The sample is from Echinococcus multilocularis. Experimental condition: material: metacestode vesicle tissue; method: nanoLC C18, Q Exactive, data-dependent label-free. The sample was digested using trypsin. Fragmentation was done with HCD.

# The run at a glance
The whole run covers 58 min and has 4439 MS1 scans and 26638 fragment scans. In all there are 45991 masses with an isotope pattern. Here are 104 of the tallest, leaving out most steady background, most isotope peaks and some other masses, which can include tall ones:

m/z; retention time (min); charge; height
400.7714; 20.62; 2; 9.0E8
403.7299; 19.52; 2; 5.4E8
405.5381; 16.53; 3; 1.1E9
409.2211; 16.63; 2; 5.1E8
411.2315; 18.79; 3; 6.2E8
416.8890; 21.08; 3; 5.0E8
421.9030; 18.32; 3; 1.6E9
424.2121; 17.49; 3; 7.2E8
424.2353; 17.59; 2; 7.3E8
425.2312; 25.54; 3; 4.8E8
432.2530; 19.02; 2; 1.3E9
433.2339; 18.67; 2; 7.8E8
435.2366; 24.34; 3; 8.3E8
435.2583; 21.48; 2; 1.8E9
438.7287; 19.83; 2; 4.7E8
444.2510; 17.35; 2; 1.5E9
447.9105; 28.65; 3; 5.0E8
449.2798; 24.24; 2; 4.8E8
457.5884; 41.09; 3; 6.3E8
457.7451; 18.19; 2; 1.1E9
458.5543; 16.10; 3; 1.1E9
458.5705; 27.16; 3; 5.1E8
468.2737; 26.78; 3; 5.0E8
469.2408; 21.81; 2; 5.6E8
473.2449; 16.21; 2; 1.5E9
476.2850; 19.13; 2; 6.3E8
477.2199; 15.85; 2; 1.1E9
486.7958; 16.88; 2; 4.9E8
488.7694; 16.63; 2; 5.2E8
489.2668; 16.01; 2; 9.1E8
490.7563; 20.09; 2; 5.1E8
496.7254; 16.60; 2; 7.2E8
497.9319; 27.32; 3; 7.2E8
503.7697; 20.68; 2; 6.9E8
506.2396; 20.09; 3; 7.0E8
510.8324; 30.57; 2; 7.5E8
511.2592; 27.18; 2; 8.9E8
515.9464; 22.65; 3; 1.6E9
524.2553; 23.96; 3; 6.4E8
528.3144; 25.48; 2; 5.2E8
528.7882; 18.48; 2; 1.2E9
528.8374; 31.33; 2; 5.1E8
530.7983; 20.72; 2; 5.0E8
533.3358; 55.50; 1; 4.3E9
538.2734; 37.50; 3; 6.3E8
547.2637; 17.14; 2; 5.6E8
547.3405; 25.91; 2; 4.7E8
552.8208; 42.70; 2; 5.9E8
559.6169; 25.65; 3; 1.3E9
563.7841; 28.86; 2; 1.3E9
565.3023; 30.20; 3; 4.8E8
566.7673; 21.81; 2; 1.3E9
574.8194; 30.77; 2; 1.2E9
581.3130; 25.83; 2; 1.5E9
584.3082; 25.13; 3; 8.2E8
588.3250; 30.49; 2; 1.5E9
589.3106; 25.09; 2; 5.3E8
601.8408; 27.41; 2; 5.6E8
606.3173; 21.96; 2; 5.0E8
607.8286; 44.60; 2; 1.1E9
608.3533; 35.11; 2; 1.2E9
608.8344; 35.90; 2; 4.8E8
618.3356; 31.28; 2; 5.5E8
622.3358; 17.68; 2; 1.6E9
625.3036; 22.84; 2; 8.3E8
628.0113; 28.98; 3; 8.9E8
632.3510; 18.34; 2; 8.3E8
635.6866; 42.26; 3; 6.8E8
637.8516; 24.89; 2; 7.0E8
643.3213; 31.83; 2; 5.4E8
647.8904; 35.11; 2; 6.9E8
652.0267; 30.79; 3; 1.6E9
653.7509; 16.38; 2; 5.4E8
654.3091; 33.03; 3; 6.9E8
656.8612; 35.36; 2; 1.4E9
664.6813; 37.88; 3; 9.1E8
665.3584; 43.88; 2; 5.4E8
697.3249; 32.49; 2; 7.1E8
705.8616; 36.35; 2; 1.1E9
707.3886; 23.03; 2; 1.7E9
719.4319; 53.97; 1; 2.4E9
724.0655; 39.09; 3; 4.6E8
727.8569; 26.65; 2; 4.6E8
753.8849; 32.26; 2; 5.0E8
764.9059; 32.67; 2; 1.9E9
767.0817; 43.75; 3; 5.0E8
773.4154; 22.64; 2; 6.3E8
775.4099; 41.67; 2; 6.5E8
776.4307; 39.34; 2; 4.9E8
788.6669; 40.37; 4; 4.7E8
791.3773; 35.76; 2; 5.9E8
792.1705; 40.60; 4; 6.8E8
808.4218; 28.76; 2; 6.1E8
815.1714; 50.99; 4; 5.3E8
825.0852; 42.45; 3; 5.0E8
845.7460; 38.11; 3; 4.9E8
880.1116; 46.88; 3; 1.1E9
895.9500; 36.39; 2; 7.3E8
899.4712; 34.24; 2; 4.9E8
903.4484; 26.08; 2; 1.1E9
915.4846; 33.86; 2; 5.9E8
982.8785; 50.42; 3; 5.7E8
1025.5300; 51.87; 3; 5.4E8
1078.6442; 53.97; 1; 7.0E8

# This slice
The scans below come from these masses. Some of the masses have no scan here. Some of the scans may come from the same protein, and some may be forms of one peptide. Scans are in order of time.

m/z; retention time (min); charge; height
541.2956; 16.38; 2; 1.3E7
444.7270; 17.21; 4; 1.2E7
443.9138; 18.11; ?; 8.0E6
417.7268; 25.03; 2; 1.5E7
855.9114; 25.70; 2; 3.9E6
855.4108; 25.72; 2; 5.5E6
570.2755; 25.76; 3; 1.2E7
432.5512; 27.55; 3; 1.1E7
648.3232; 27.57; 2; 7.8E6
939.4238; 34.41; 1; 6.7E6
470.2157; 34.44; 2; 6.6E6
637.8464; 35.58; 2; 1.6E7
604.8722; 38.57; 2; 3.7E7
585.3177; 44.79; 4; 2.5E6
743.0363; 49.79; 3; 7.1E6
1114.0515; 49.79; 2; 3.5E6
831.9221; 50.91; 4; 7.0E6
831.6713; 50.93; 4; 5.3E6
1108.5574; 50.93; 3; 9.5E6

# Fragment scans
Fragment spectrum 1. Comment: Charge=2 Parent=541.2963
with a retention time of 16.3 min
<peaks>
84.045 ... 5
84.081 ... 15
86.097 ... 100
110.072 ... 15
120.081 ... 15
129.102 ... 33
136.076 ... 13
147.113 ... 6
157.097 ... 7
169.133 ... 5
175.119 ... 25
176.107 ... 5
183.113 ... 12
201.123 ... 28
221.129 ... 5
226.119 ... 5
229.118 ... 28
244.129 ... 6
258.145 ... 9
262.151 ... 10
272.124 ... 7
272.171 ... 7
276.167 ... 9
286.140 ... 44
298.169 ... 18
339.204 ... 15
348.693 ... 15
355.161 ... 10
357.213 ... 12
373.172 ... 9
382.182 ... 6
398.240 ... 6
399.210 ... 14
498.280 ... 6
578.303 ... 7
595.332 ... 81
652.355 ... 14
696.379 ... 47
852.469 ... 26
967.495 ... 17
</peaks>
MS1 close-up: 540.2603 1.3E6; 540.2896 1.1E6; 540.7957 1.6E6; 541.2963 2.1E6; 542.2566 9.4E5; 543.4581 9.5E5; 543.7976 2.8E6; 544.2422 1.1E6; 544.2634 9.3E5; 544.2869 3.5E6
Candidate peptides:
1) IDGVTPVHSR as its M+1 isotope | 0.99
Source protein: 26S proteasome non-ATPase regulatory subunit 13 (EmuJ_001148200, A0A068YGJ1)
Annotation: 86.097 -> L/I immonium, 595.332 -> y5, 696.379 -> y6, 286.140 -> b3, 129.102 -> internal-GV-28, 201.123 -> a2, 229.118 -> b2, 852.469 -> y8, 175.119 -> y1, 298.169 -> y5^2, 967.495 -> y9, 348.693 -> y6^2, 110.072 -> H immonium, 399.210 -> y3, 262.151 -> y2, 373.172 -> internal-DGVT, 258.145 -> a3, 157.097 -> internal-GV, 272.124 -> internal-DGV, 578.303 -> y5-17, 382.182 -> y3-17, 498.280 -> y4

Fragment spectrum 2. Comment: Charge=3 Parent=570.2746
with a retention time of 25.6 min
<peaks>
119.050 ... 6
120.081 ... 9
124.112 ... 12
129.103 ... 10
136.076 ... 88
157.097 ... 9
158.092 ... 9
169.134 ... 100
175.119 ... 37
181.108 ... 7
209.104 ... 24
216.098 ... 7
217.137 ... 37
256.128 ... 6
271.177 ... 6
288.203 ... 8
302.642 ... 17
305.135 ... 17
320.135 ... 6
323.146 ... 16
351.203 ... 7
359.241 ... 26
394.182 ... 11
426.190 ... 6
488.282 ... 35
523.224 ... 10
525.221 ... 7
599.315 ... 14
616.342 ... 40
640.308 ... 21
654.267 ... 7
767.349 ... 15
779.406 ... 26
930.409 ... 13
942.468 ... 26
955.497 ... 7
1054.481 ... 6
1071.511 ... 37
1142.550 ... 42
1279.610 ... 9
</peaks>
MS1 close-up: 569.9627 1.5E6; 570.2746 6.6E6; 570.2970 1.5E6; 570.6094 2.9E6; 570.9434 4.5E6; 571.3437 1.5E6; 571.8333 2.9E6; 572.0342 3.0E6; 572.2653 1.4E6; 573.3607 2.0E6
Candidate peptides:
1) LMGQHAEYYQEALR | 0.99
Source protein: 26S proteasome non-ATPase regulatory subunit 13 (EmuJ_001148200, A0A068YGJ1)
Annotation: 136.076 -> Y immonium, 1142.550 -> y9, 616.342 -> y5, 1071.511 -> y8, 217.137 -> a2, 175.119 -> y1, 488.282 -> y4, 359.241 -> y3, 779.406 -> y6, 942.468 -> y7, 209.104 -> internal-HA, 640.308 -> y10^2, 323.146 -> internal-GQH, 767.349 -> b7, 599.315 -> y5-17, 930.409 -> b8, 394.182 -> internal-GQHA, 158.092 -> y1-17, 1279.610 -> y10, 288.203 -> y2, 181.108 -> internal-HA-28, 271.177 -> y2-17, 1054.481 -> y8-17

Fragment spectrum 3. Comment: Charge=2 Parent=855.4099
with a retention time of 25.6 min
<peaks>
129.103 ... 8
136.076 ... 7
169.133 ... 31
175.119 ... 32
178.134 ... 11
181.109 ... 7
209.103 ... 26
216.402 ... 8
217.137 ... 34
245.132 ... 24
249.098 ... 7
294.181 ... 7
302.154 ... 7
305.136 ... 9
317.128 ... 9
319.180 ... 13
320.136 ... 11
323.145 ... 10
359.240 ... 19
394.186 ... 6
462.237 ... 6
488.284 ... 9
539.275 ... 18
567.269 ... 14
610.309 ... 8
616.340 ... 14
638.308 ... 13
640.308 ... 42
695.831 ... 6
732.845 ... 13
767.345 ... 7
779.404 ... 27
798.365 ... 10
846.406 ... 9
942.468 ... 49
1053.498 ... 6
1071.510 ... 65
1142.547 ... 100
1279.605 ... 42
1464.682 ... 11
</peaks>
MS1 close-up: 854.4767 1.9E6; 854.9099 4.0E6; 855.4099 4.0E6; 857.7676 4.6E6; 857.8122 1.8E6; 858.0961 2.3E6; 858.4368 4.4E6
Candidate peptides:
1) LMGQHAEYYQEALR as its M+1 isotope | 0.99
Source protein: 26S proteasome non-ATPase regulatory subunit 13 (EmuJ_001148200, A0A068YGJ1)
Annotation: 1142.547 -> y9, 1071.510 -> y8, 942.468 -> y7, 1279.605 -> y10, 640.308 -> y10^2, 217.137 -> a2, 175.119 -> y1, 779.404 -> y6, 209.103 -> internal-HA, 245.132 -> b2, 359.240 -> y3, 539.275 -> a5, 616.340 -> y5, 567.269 -> b5, 732.845 -> y12^2, 638.308 -> b6, 1464.682 -> y12, 323.145 -> internal-GQH, 798.365 -> y13^2, 488.284 -> y4, 317.128 -> internal-MGQ, 610.309 -> a6, 181.109 -> internal-HA-28, 302.154 -> b3, 767.345 -> b7, 136.076 -> Y immonium, 1053.498 -> y8-18, 394.186 -> internal-GQHA

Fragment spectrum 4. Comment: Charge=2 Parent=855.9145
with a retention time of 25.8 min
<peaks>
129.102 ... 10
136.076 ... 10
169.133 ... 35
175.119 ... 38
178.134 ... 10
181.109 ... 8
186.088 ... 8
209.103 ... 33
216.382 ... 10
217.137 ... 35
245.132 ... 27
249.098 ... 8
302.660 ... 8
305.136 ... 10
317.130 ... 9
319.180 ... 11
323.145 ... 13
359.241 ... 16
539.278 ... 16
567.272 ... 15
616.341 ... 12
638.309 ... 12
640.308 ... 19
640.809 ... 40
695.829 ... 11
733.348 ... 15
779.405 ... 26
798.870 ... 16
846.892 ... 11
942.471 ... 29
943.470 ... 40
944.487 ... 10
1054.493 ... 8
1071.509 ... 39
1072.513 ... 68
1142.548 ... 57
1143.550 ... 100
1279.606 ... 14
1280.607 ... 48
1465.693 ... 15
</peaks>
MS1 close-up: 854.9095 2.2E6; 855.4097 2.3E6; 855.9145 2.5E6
Candidate peptides:
1) LMGQHAEYYQEALR as its M+2 isotope | 0.99
Source protein: 26S proteasome non-ATPase regulatory subunit 13 (EmuJ_001148200, A0A068YGJ1)
Annotation: 1143.550 -> y9 13C, 1072.513 -> y8 13C, 1142.548 -> y9, 1280.607 -> y10 13C, 640.809 -> y10^2 13C, 943.470 -> y7 13C, 1071.509 -> y8, 175.119 -> y1, 217.137 -> a2, 942.471 -> y7, 245.132 -> b2, 779.405 -> y6, 640.308 -> y10^2, 539.278 -> a5, 359.241 -> y3, 567.272 -> b5, 1279.606 -> y10, 323.145 -> internal-GQH, 616.341 -> y5, 638.309 -> b6, 695.829 -> y11-17^2, 136.076 -> Y immonium, 317.130 -> internal-MGQ, 1054.493 -> y8-17

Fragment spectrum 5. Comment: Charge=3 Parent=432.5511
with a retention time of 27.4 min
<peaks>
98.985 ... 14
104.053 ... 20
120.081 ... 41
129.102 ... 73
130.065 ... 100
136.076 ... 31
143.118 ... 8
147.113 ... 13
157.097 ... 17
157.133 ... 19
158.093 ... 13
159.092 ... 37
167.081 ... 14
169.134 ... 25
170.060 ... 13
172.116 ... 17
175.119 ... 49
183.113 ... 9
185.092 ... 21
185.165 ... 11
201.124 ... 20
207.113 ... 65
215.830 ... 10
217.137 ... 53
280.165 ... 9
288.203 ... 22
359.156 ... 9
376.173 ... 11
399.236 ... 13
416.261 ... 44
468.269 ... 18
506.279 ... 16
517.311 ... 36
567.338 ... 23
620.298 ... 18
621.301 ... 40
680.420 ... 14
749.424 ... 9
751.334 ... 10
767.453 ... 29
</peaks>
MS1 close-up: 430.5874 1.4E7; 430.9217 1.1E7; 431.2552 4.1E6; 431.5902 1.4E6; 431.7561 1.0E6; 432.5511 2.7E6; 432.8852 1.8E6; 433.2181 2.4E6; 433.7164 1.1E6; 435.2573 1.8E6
Candidate peptides:
1) SFKDDWTQIR | 0.90
Source protein: 26S proteasome non-ATPase regulatory subunit 13 (EmuJ_001148200, A0A068YGJ1)
Annotation: 207.113 -> a2, 175.119 -> y1, 416.261 -> y3, 120.081 -> F immonium, 159.092 -> W immonium, 517.311 -> y4, 288.203 -> y2, 158.093 -> y1-17, 399.236 -> y3-17, 359.156 -> internal-KDD

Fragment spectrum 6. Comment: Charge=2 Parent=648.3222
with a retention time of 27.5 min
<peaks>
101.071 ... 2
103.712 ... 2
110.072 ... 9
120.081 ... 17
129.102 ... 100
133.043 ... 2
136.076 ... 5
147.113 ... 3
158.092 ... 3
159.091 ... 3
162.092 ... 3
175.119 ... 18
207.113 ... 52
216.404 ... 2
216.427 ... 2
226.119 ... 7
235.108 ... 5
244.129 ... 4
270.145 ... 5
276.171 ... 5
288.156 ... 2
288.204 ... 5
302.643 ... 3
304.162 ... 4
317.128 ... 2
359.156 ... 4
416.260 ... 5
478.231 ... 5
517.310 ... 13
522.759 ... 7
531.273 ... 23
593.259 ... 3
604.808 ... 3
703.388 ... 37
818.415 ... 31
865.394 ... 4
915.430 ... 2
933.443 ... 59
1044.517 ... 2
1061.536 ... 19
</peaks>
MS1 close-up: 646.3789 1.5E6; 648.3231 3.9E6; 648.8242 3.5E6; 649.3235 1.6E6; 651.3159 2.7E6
The same neutral mass as scan 5, in a different charge state and at about the same time. Recurring here: that scan's y1, y2, y3 and y4.
Candidate peptides:
1) SFKDDWTQIR | 0.99
Source protein: 26S proteasome non-ATPase regulatory subunit 13 (EmuJ_001148200, A0A068YGJ1)
Annotation: 933.443 -> y7, 207.113 -> a2, 703.388 -> y5, 818.415 -> y6, 531.273 -> y8^2, 1061.536 -> y8, 175.119 -> y1, 120.081 -> F immonium, 517.310 -> y4, 522.759 -> y8-17^2, 416.260 -> y3, 276.171 -> internal-FK, 478.231 -> b4, 288.204 -> y2, 235.108 -> b2, 359.156 -> internal-KDD, 244.129 -> internal-KD, 604.808 -> y9^2, 158.092 -> y1-17, 159.091 -> W immonium, 593.259 -> b5, 915.430 -> y7-18, 1044.517 -> y8-17, 101.071 -> Q immonium

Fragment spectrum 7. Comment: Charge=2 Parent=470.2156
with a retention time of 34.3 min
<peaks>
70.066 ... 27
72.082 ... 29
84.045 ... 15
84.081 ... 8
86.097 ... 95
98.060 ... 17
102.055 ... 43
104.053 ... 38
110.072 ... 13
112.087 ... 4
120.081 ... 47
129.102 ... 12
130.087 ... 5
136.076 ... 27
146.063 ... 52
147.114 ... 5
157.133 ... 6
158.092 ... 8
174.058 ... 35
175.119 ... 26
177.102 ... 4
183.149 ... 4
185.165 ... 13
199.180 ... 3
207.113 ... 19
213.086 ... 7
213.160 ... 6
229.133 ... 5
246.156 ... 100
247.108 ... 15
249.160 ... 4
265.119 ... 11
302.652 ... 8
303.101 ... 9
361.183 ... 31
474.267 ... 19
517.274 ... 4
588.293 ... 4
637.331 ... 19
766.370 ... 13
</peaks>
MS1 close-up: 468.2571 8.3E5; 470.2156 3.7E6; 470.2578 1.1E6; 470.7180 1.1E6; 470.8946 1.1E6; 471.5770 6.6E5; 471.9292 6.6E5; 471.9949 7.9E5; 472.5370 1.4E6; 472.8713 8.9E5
Candidate peptides:
1) [+42.0106]-MEYLDAR | 0.99
Source protein: 26S proteasome non-ATPase regulatory subunit 13 (EmuJ_001148200, A0A068YGJ1)
Annotation: 246.156 -> y2, 86.097 -> L/I immonium, 146.063 -> a1, 102.055 -> E immonium, 104.053 -> M immonium, 174.058 -> b1, 361.183 -> y3, 136.076 -> Y immonium, 175.119 -> y1, 474.267 -> y4, 637.331 -> y5, 84.045 -> E-18 immonium, 766.370 -> y6, 303.101 -> b2, 158.092 -> y1-17, 229.133 -> y2-17, 112.087 -> R-17 immonium

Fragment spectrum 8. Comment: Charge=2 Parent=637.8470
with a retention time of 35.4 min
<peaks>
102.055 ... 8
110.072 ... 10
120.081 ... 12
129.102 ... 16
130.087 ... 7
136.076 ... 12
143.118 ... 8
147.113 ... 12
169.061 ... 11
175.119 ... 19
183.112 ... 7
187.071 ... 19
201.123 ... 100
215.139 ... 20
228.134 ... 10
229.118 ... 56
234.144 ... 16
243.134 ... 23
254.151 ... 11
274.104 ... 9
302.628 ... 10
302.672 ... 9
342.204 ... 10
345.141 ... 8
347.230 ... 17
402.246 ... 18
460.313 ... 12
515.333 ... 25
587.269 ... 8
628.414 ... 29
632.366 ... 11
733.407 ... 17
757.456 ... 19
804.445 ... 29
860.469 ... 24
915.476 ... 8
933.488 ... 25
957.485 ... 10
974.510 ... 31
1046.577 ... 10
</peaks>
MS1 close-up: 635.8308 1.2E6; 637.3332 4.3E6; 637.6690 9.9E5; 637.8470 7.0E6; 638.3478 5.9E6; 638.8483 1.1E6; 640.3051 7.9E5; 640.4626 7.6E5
Candidate peptides:
1) DIIEATGDILSK | 0.99
Source protein: 26S proteasome non-ATPase regulatory subunit 13 (EmuJ_001148200, A0A068YGJ1)
Annotation: 201.123 -> a2, 229.118 -> b2, 804.445 -> y8, 933.488 -> y9, 243.134 -> internal-IE, 215.139 -> internal-IE-28, 733.407 -> y7, 347.230 -> y3, 129.102 -> y1-18, 234.144 -> y2, 460.313 -> y4, 147.113 -> y1, 632.366 -> y6, 342.204 -> b3, 1046.577 -> y10, 274.104 -> internal-TGD, 102.055 -> E immonium, 915.476 -> y9-18, 345.141 -> internal-ATGD, 130.087 -> y1-17

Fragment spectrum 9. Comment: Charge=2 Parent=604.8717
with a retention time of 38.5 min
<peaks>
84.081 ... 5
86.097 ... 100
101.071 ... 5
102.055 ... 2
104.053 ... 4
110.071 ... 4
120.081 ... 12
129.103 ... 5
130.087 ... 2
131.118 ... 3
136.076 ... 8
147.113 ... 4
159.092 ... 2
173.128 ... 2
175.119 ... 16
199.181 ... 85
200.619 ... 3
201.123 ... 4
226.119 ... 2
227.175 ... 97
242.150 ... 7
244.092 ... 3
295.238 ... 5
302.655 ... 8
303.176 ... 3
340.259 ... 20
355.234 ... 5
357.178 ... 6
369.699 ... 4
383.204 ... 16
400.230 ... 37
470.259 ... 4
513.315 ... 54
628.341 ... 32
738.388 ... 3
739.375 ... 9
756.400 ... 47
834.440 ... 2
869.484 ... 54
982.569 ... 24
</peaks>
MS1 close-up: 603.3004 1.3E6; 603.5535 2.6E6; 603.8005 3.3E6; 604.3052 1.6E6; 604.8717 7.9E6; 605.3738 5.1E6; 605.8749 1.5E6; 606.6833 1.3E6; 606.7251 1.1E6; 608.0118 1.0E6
Candidate peptides:
1) LLILQDLPGAR | 0.99
Source protein: 26S proteasome non-ATPase regulatory subunit 13 (EmuJ_001148200, A0A068YGJ1)
Annotation: 86.097 -> L/I immonium, 227.175 -> b2, 199.181 -> a2, 513.315 -> y5, 869.484 -> y8, 756.400 -> y7, 400.230 -> y4, 628.341 -> y6, 982.569 -> y9, 340.259 -> b3, 383.204 -> y4-17, 175.119 -> y1, 739.375 -> y7-17, 242.150 -> internal-LQ, 357.178 -> internal-LQD, 355.234 -> internal-ILQ, 101.071 -> Q immonium, 369.699 -> y7-18^2, 470.259 -> internal-ILQD, 303.176 -> y3, 738.388 -> y7-18, 244.092 -> internal-QD, 226.119 -> internal-PGA

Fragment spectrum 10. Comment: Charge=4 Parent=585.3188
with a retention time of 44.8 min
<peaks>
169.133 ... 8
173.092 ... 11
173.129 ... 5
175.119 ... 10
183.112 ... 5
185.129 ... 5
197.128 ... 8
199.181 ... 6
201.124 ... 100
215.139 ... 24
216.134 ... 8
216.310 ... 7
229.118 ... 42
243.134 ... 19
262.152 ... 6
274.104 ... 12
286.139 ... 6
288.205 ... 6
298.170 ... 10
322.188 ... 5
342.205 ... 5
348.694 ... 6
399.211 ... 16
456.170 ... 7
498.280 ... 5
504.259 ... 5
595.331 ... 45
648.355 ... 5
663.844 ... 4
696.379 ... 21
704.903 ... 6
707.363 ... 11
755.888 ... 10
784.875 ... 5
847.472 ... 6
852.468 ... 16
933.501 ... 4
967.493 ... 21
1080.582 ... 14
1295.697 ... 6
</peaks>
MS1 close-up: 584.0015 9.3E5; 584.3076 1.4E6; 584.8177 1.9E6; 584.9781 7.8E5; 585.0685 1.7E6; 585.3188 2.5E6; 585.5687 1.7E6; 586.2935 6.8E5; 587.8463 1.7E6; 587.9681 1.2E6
Candidate peptides:
1) DIIEATGDILSKIDGVTPVHSR as its M+2 isotope | 0.99
Source protein: 26S proteasome non-ATPase regulatory subunit 13 (EmuJ_001148200, A0A068YGJ1)
Annotation: 201.124 -> a2, 595.331 -> y5, 229.118 -> b2, 215.139 -> internal-IE-28, 696.379 -> y6, 967.493 -> y9, 243.134 -> internal-IE, 852.468 -> y8, 399.211 -> y3, 1080.582 -> y10, 274.104 -> internal-TGD, 173.092 -> internal-AT, 298.170 -> y5^2, 175.119 -> y1, 169.133 -> internal-PV-28, 197.128 -> internal-PV, 216.134 -> internal-SK, 262.152 -> y2, 1295.697 -> y12, 704.903 -> y13^2, 847.472 -> y16^2, 286.139 -> internal-GDI, 348.694 -> y6^2, 498.280 -> y4, 342.205 -> b3, 648.355 -> y12^2, 933.501 -> y18^2

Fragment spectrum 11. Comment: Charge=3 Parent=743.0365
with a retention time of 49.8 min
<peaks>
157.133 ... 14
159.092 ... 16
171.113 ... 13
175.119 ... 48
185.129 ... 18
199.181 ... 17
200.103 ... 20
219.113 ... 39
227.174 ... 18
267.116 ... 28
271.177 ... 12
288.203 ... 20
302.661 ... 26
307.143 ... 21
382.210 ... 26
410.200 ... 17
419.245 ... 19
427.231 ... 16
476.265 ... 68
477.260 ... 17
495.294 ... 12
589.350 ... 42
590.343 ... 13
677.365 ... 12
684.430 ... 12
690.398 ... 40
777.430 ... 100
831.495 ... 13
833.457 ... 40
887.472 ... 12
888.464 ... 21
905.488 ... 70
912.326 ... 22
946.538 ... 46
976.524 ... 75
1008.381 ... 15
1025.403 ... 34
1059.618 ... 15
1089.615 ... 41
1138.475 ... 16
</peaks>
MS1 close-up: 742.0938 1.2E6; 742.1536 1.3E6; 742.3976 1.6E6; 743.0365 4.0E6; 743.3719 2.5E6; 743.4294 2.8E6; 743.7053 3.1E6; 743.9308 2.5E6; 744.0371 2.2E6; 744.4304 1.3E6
Candidate peptides:
1) YMGMNDEALILAQSTIGMIR | 0.99
Source protein: 26S proteasome non-ATPase regulatory subunit 13 (EmuJ_001148200, A0A068YGJ1)
Annotation: 777.430 -> y7, 976.524 -> y9, 905.488 -> y8, 476.265 -> y4, 175.119 -> y1, 589.350 -> y5, 1089.615 -> y10, 690.398 -> y6, 1025.403 -> b9, 267.116 -> a2, 912.326 -> b8, 888.464 -> y8-17, 288.203 -> y2, 200.103 -> internal-AQ, 419.245 -> y3, 185.129 -> internal-AL, 227.174 -> internal-LI, 199.181 -> internal-LI-28, 1008.381 -> b9-17, 157.133 -> internal-AL-28, 171.113 -> internal-IG, 887.472 -> y8-18, 271.177 -> y2-17

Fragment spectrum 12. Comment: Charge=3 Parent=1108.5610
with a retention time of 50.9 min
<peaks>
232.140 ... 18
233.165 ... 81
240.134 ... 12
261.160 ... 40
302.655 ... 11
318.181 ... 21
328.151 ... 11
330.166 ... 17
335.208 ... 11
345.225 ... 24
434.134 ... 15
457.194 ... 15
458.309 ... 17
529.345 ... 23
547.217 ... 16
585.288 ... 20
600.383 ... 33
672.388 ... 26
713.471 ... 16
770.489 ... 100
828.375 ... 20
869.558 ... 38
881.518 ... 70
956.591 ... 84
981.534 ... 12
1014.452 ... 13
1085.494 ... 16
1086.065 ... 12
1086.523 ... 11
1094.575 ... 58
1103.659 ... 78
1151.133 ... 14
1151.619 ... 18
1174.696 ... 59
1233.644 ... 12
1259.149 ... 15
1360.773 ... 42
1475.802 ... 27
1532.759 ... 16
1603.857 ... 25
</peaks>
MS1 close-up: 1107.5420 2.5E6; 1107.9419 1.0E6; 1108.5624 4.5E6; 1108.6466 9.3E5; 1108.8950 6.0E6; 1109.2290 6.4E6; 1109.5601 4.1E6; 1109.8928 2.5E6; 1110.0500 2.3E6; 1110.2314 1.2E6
Candidate peptides:
1) FLGC[+57.0215]TDLSELPETEKQDWAFSVGLAALLGR | 0.99
Source protein: 26S proteasome non-ATPase regulatory subunit 13 (EmuJ_001148200, A0A068YGJ1)
Annotation: 770.489 -> y8, 956.591 -> y10, 233.165 -> a2, 1103.659 -> y11, 1174.696 -> y12, 1094.575 -> y20^2, 1360.773 -> y13, 261.160 -> b2, 869.558 -> y9, 600.383 -> y6, 1475.802 -> y14, 1603.857 -> y15, 345.225 -> y3, 529.345 -> y5, 318.181 -> b3, 585.288 -> internal-PETEK, 232.140 -> y2, 458.309 -> y4, 330.166 -> internal-TDL, 713.471 -> y7, 434.134 -> internal-GC[+57.0215]TD, 457.194 -> internal-PETE, 1259.149 -> y23^2, 1086.065 -> y20-17^2, 981.534 -> y18^2, 328.151 -> internal-PET

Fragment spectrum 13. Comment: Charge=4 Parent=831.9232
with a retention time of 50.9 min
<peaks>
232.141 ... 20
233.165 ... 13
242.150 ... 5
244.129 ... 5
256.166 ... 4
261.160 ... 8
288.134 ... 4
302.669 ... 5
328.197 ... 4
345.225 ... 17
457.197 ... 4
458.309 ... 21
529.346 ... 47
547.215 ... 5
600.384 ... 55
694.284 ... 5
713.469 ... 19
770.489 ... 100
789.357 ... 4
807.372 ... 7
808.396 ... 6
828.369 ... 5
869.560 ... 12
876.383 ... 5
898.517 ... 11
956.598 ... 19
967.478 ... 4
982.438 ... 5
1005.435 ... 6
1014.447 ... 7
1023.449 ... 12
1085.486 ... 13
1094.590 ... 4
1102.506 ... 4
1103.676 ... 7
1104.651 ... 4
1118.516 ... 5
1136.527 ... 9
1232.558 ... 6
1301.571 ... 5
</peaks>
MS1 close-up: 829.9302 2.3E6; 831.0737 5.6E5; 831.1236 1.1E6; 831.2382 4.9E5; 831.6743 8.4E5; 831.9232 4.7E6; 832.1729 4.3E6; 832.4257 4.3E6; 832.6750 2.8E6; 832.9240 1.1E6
Candidate peptides:
1) FLGC[+57.0215]TDLSELPETEKQDWAFSVGLAALLGR as its M+1 isotope | 0.99
Source protein: 26S proteasome non-ATPase regulatory subunit 13 (EmuJ_001148200, A0A068YGJ1)
Annotation: 770.489 -> y8, 600.384 -> y6, 529.346 -> y5, 458.309 -> y4, 232.141 -> y2, 713.469 -> y7, 956.598 -> y10, 345.225 -> y3, 233.165 -> a2, 869.560 -> y9, 1023.449 -> b9, 1136.527 -> b10, 261.160 -> b2, 807.372 -> b7, 1005.435 -> b9-18, 244.129 -> internal-SVG, 1118.516 -> b10-18, 242.150 -> internal-GLA, 694.284 -> b6, 457.197 -> internal-PETE, 789.357 -> b7-18, 256.166 -> internal-LAA, 328.197 -> y3-17, 1102.506 -> b19-17^2

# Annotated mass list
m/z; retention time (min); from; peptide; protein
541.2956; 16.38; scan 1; IDGVTPVHSR as its M+1 isotope; 26S proteasome non-ATPase regulatory subunit 13 (A0A068YGJ1)
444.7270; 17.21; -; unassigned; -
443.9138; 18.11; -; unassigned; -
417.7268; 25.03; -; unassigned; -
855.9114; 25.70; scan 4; LMGQHAEYYQEALR as its M+2 isotope; 26S proteasome non-ATPase regulatory subunit 13 (A0A068YGJ1)
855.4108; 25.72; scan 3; LMGQHAEYYQEALR as its M+1 isotope; 26S proteasome non-ATPase regulatory subunit 13 (A0A068YGJ1)
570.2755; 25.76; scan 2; LMGQHAEYYQEALR; 26S proteasome non-ATPase regulatory subunit 13 (A0A068YGJ1)
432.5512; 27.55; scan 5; SFKDDWTQIR; 26S proteasome non-ATPase regulatory subunit 13 (A0A068YGJ1)
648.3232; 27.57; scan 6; SFKDDWTQIR; 26S proteasome non-ATPase regulatory subunit 13 (A0A068YGJ1)
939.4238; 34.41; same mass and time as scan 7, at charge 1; [+42.0106]-MEYLDAR; 26S proteasome non-ATPase regulatory subunit 13 (A0A068YGJ1)
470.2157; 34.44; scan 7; [+42.0106]-MEYLDAR; 26S proteasome non-ATPase regulatory subunit 13 (A0A068YGJ1)
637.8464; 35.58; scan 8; DIIEATGDILSK; 26S proteasome non-ATPase regulatory subunit 13 (A0A068YGJ1)
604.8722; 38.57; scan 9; LLILQDLPGAR; 26S proteasome non-ATPase regulatory subunit 13 (A0A068YGJ1)
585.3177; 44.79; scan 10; DIIEATGDILSKIDGVTPVHSR as its M+2 isotope; 26S proteasome non-ATPase regulatory subunit 13 (A0A068YGJ1)
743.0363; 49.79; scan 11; YMGMNDEALILAQSTIGMIR; 26S proteasome non-ATPase regulatory subunit 13 (A0A068YGJ1)
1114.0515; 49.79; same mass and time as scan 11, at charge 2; YMGMNDEALILAQSTIGMIR; 26S proteasome non-ATPase regulatory subunit 13 (A0A068YGJ1)
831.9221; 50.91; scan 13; FLGC[+57.0215]TDLSELPETEKQDWAFSVGLAALLGR as its M+1 isotope; 26S proteasome non-ATPase regulatory subunit 13 (A0A068YGJ1)
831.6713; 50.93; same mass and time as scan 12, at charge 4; FLGC[+57.0215]TDLSELPETEKQDWAFSVGLAALLGR; 26S proteasome non-ATPase regulatory subunit 13 (A0A068YGJ1)
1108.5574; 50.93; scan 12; FLGC[+57.0215]TDLSELPETEKQDWAFSVGLAALLGR; 26S proteasome non-ATPase regulatory subunit 13 (A0A068YGJ1)

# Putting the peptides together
- Scans 1, 2, 3, 4, 5, 6, 7, 8, 9, 10, 11, 12 and 13: 9 peptides of 26S proteasome non-ATPase regulatory subunit 13 (EmuJ_001148200, A0A068YGJ1). These scans cover residues 1-7, 13-22, 33-85 and 96-139 of its 308 residues.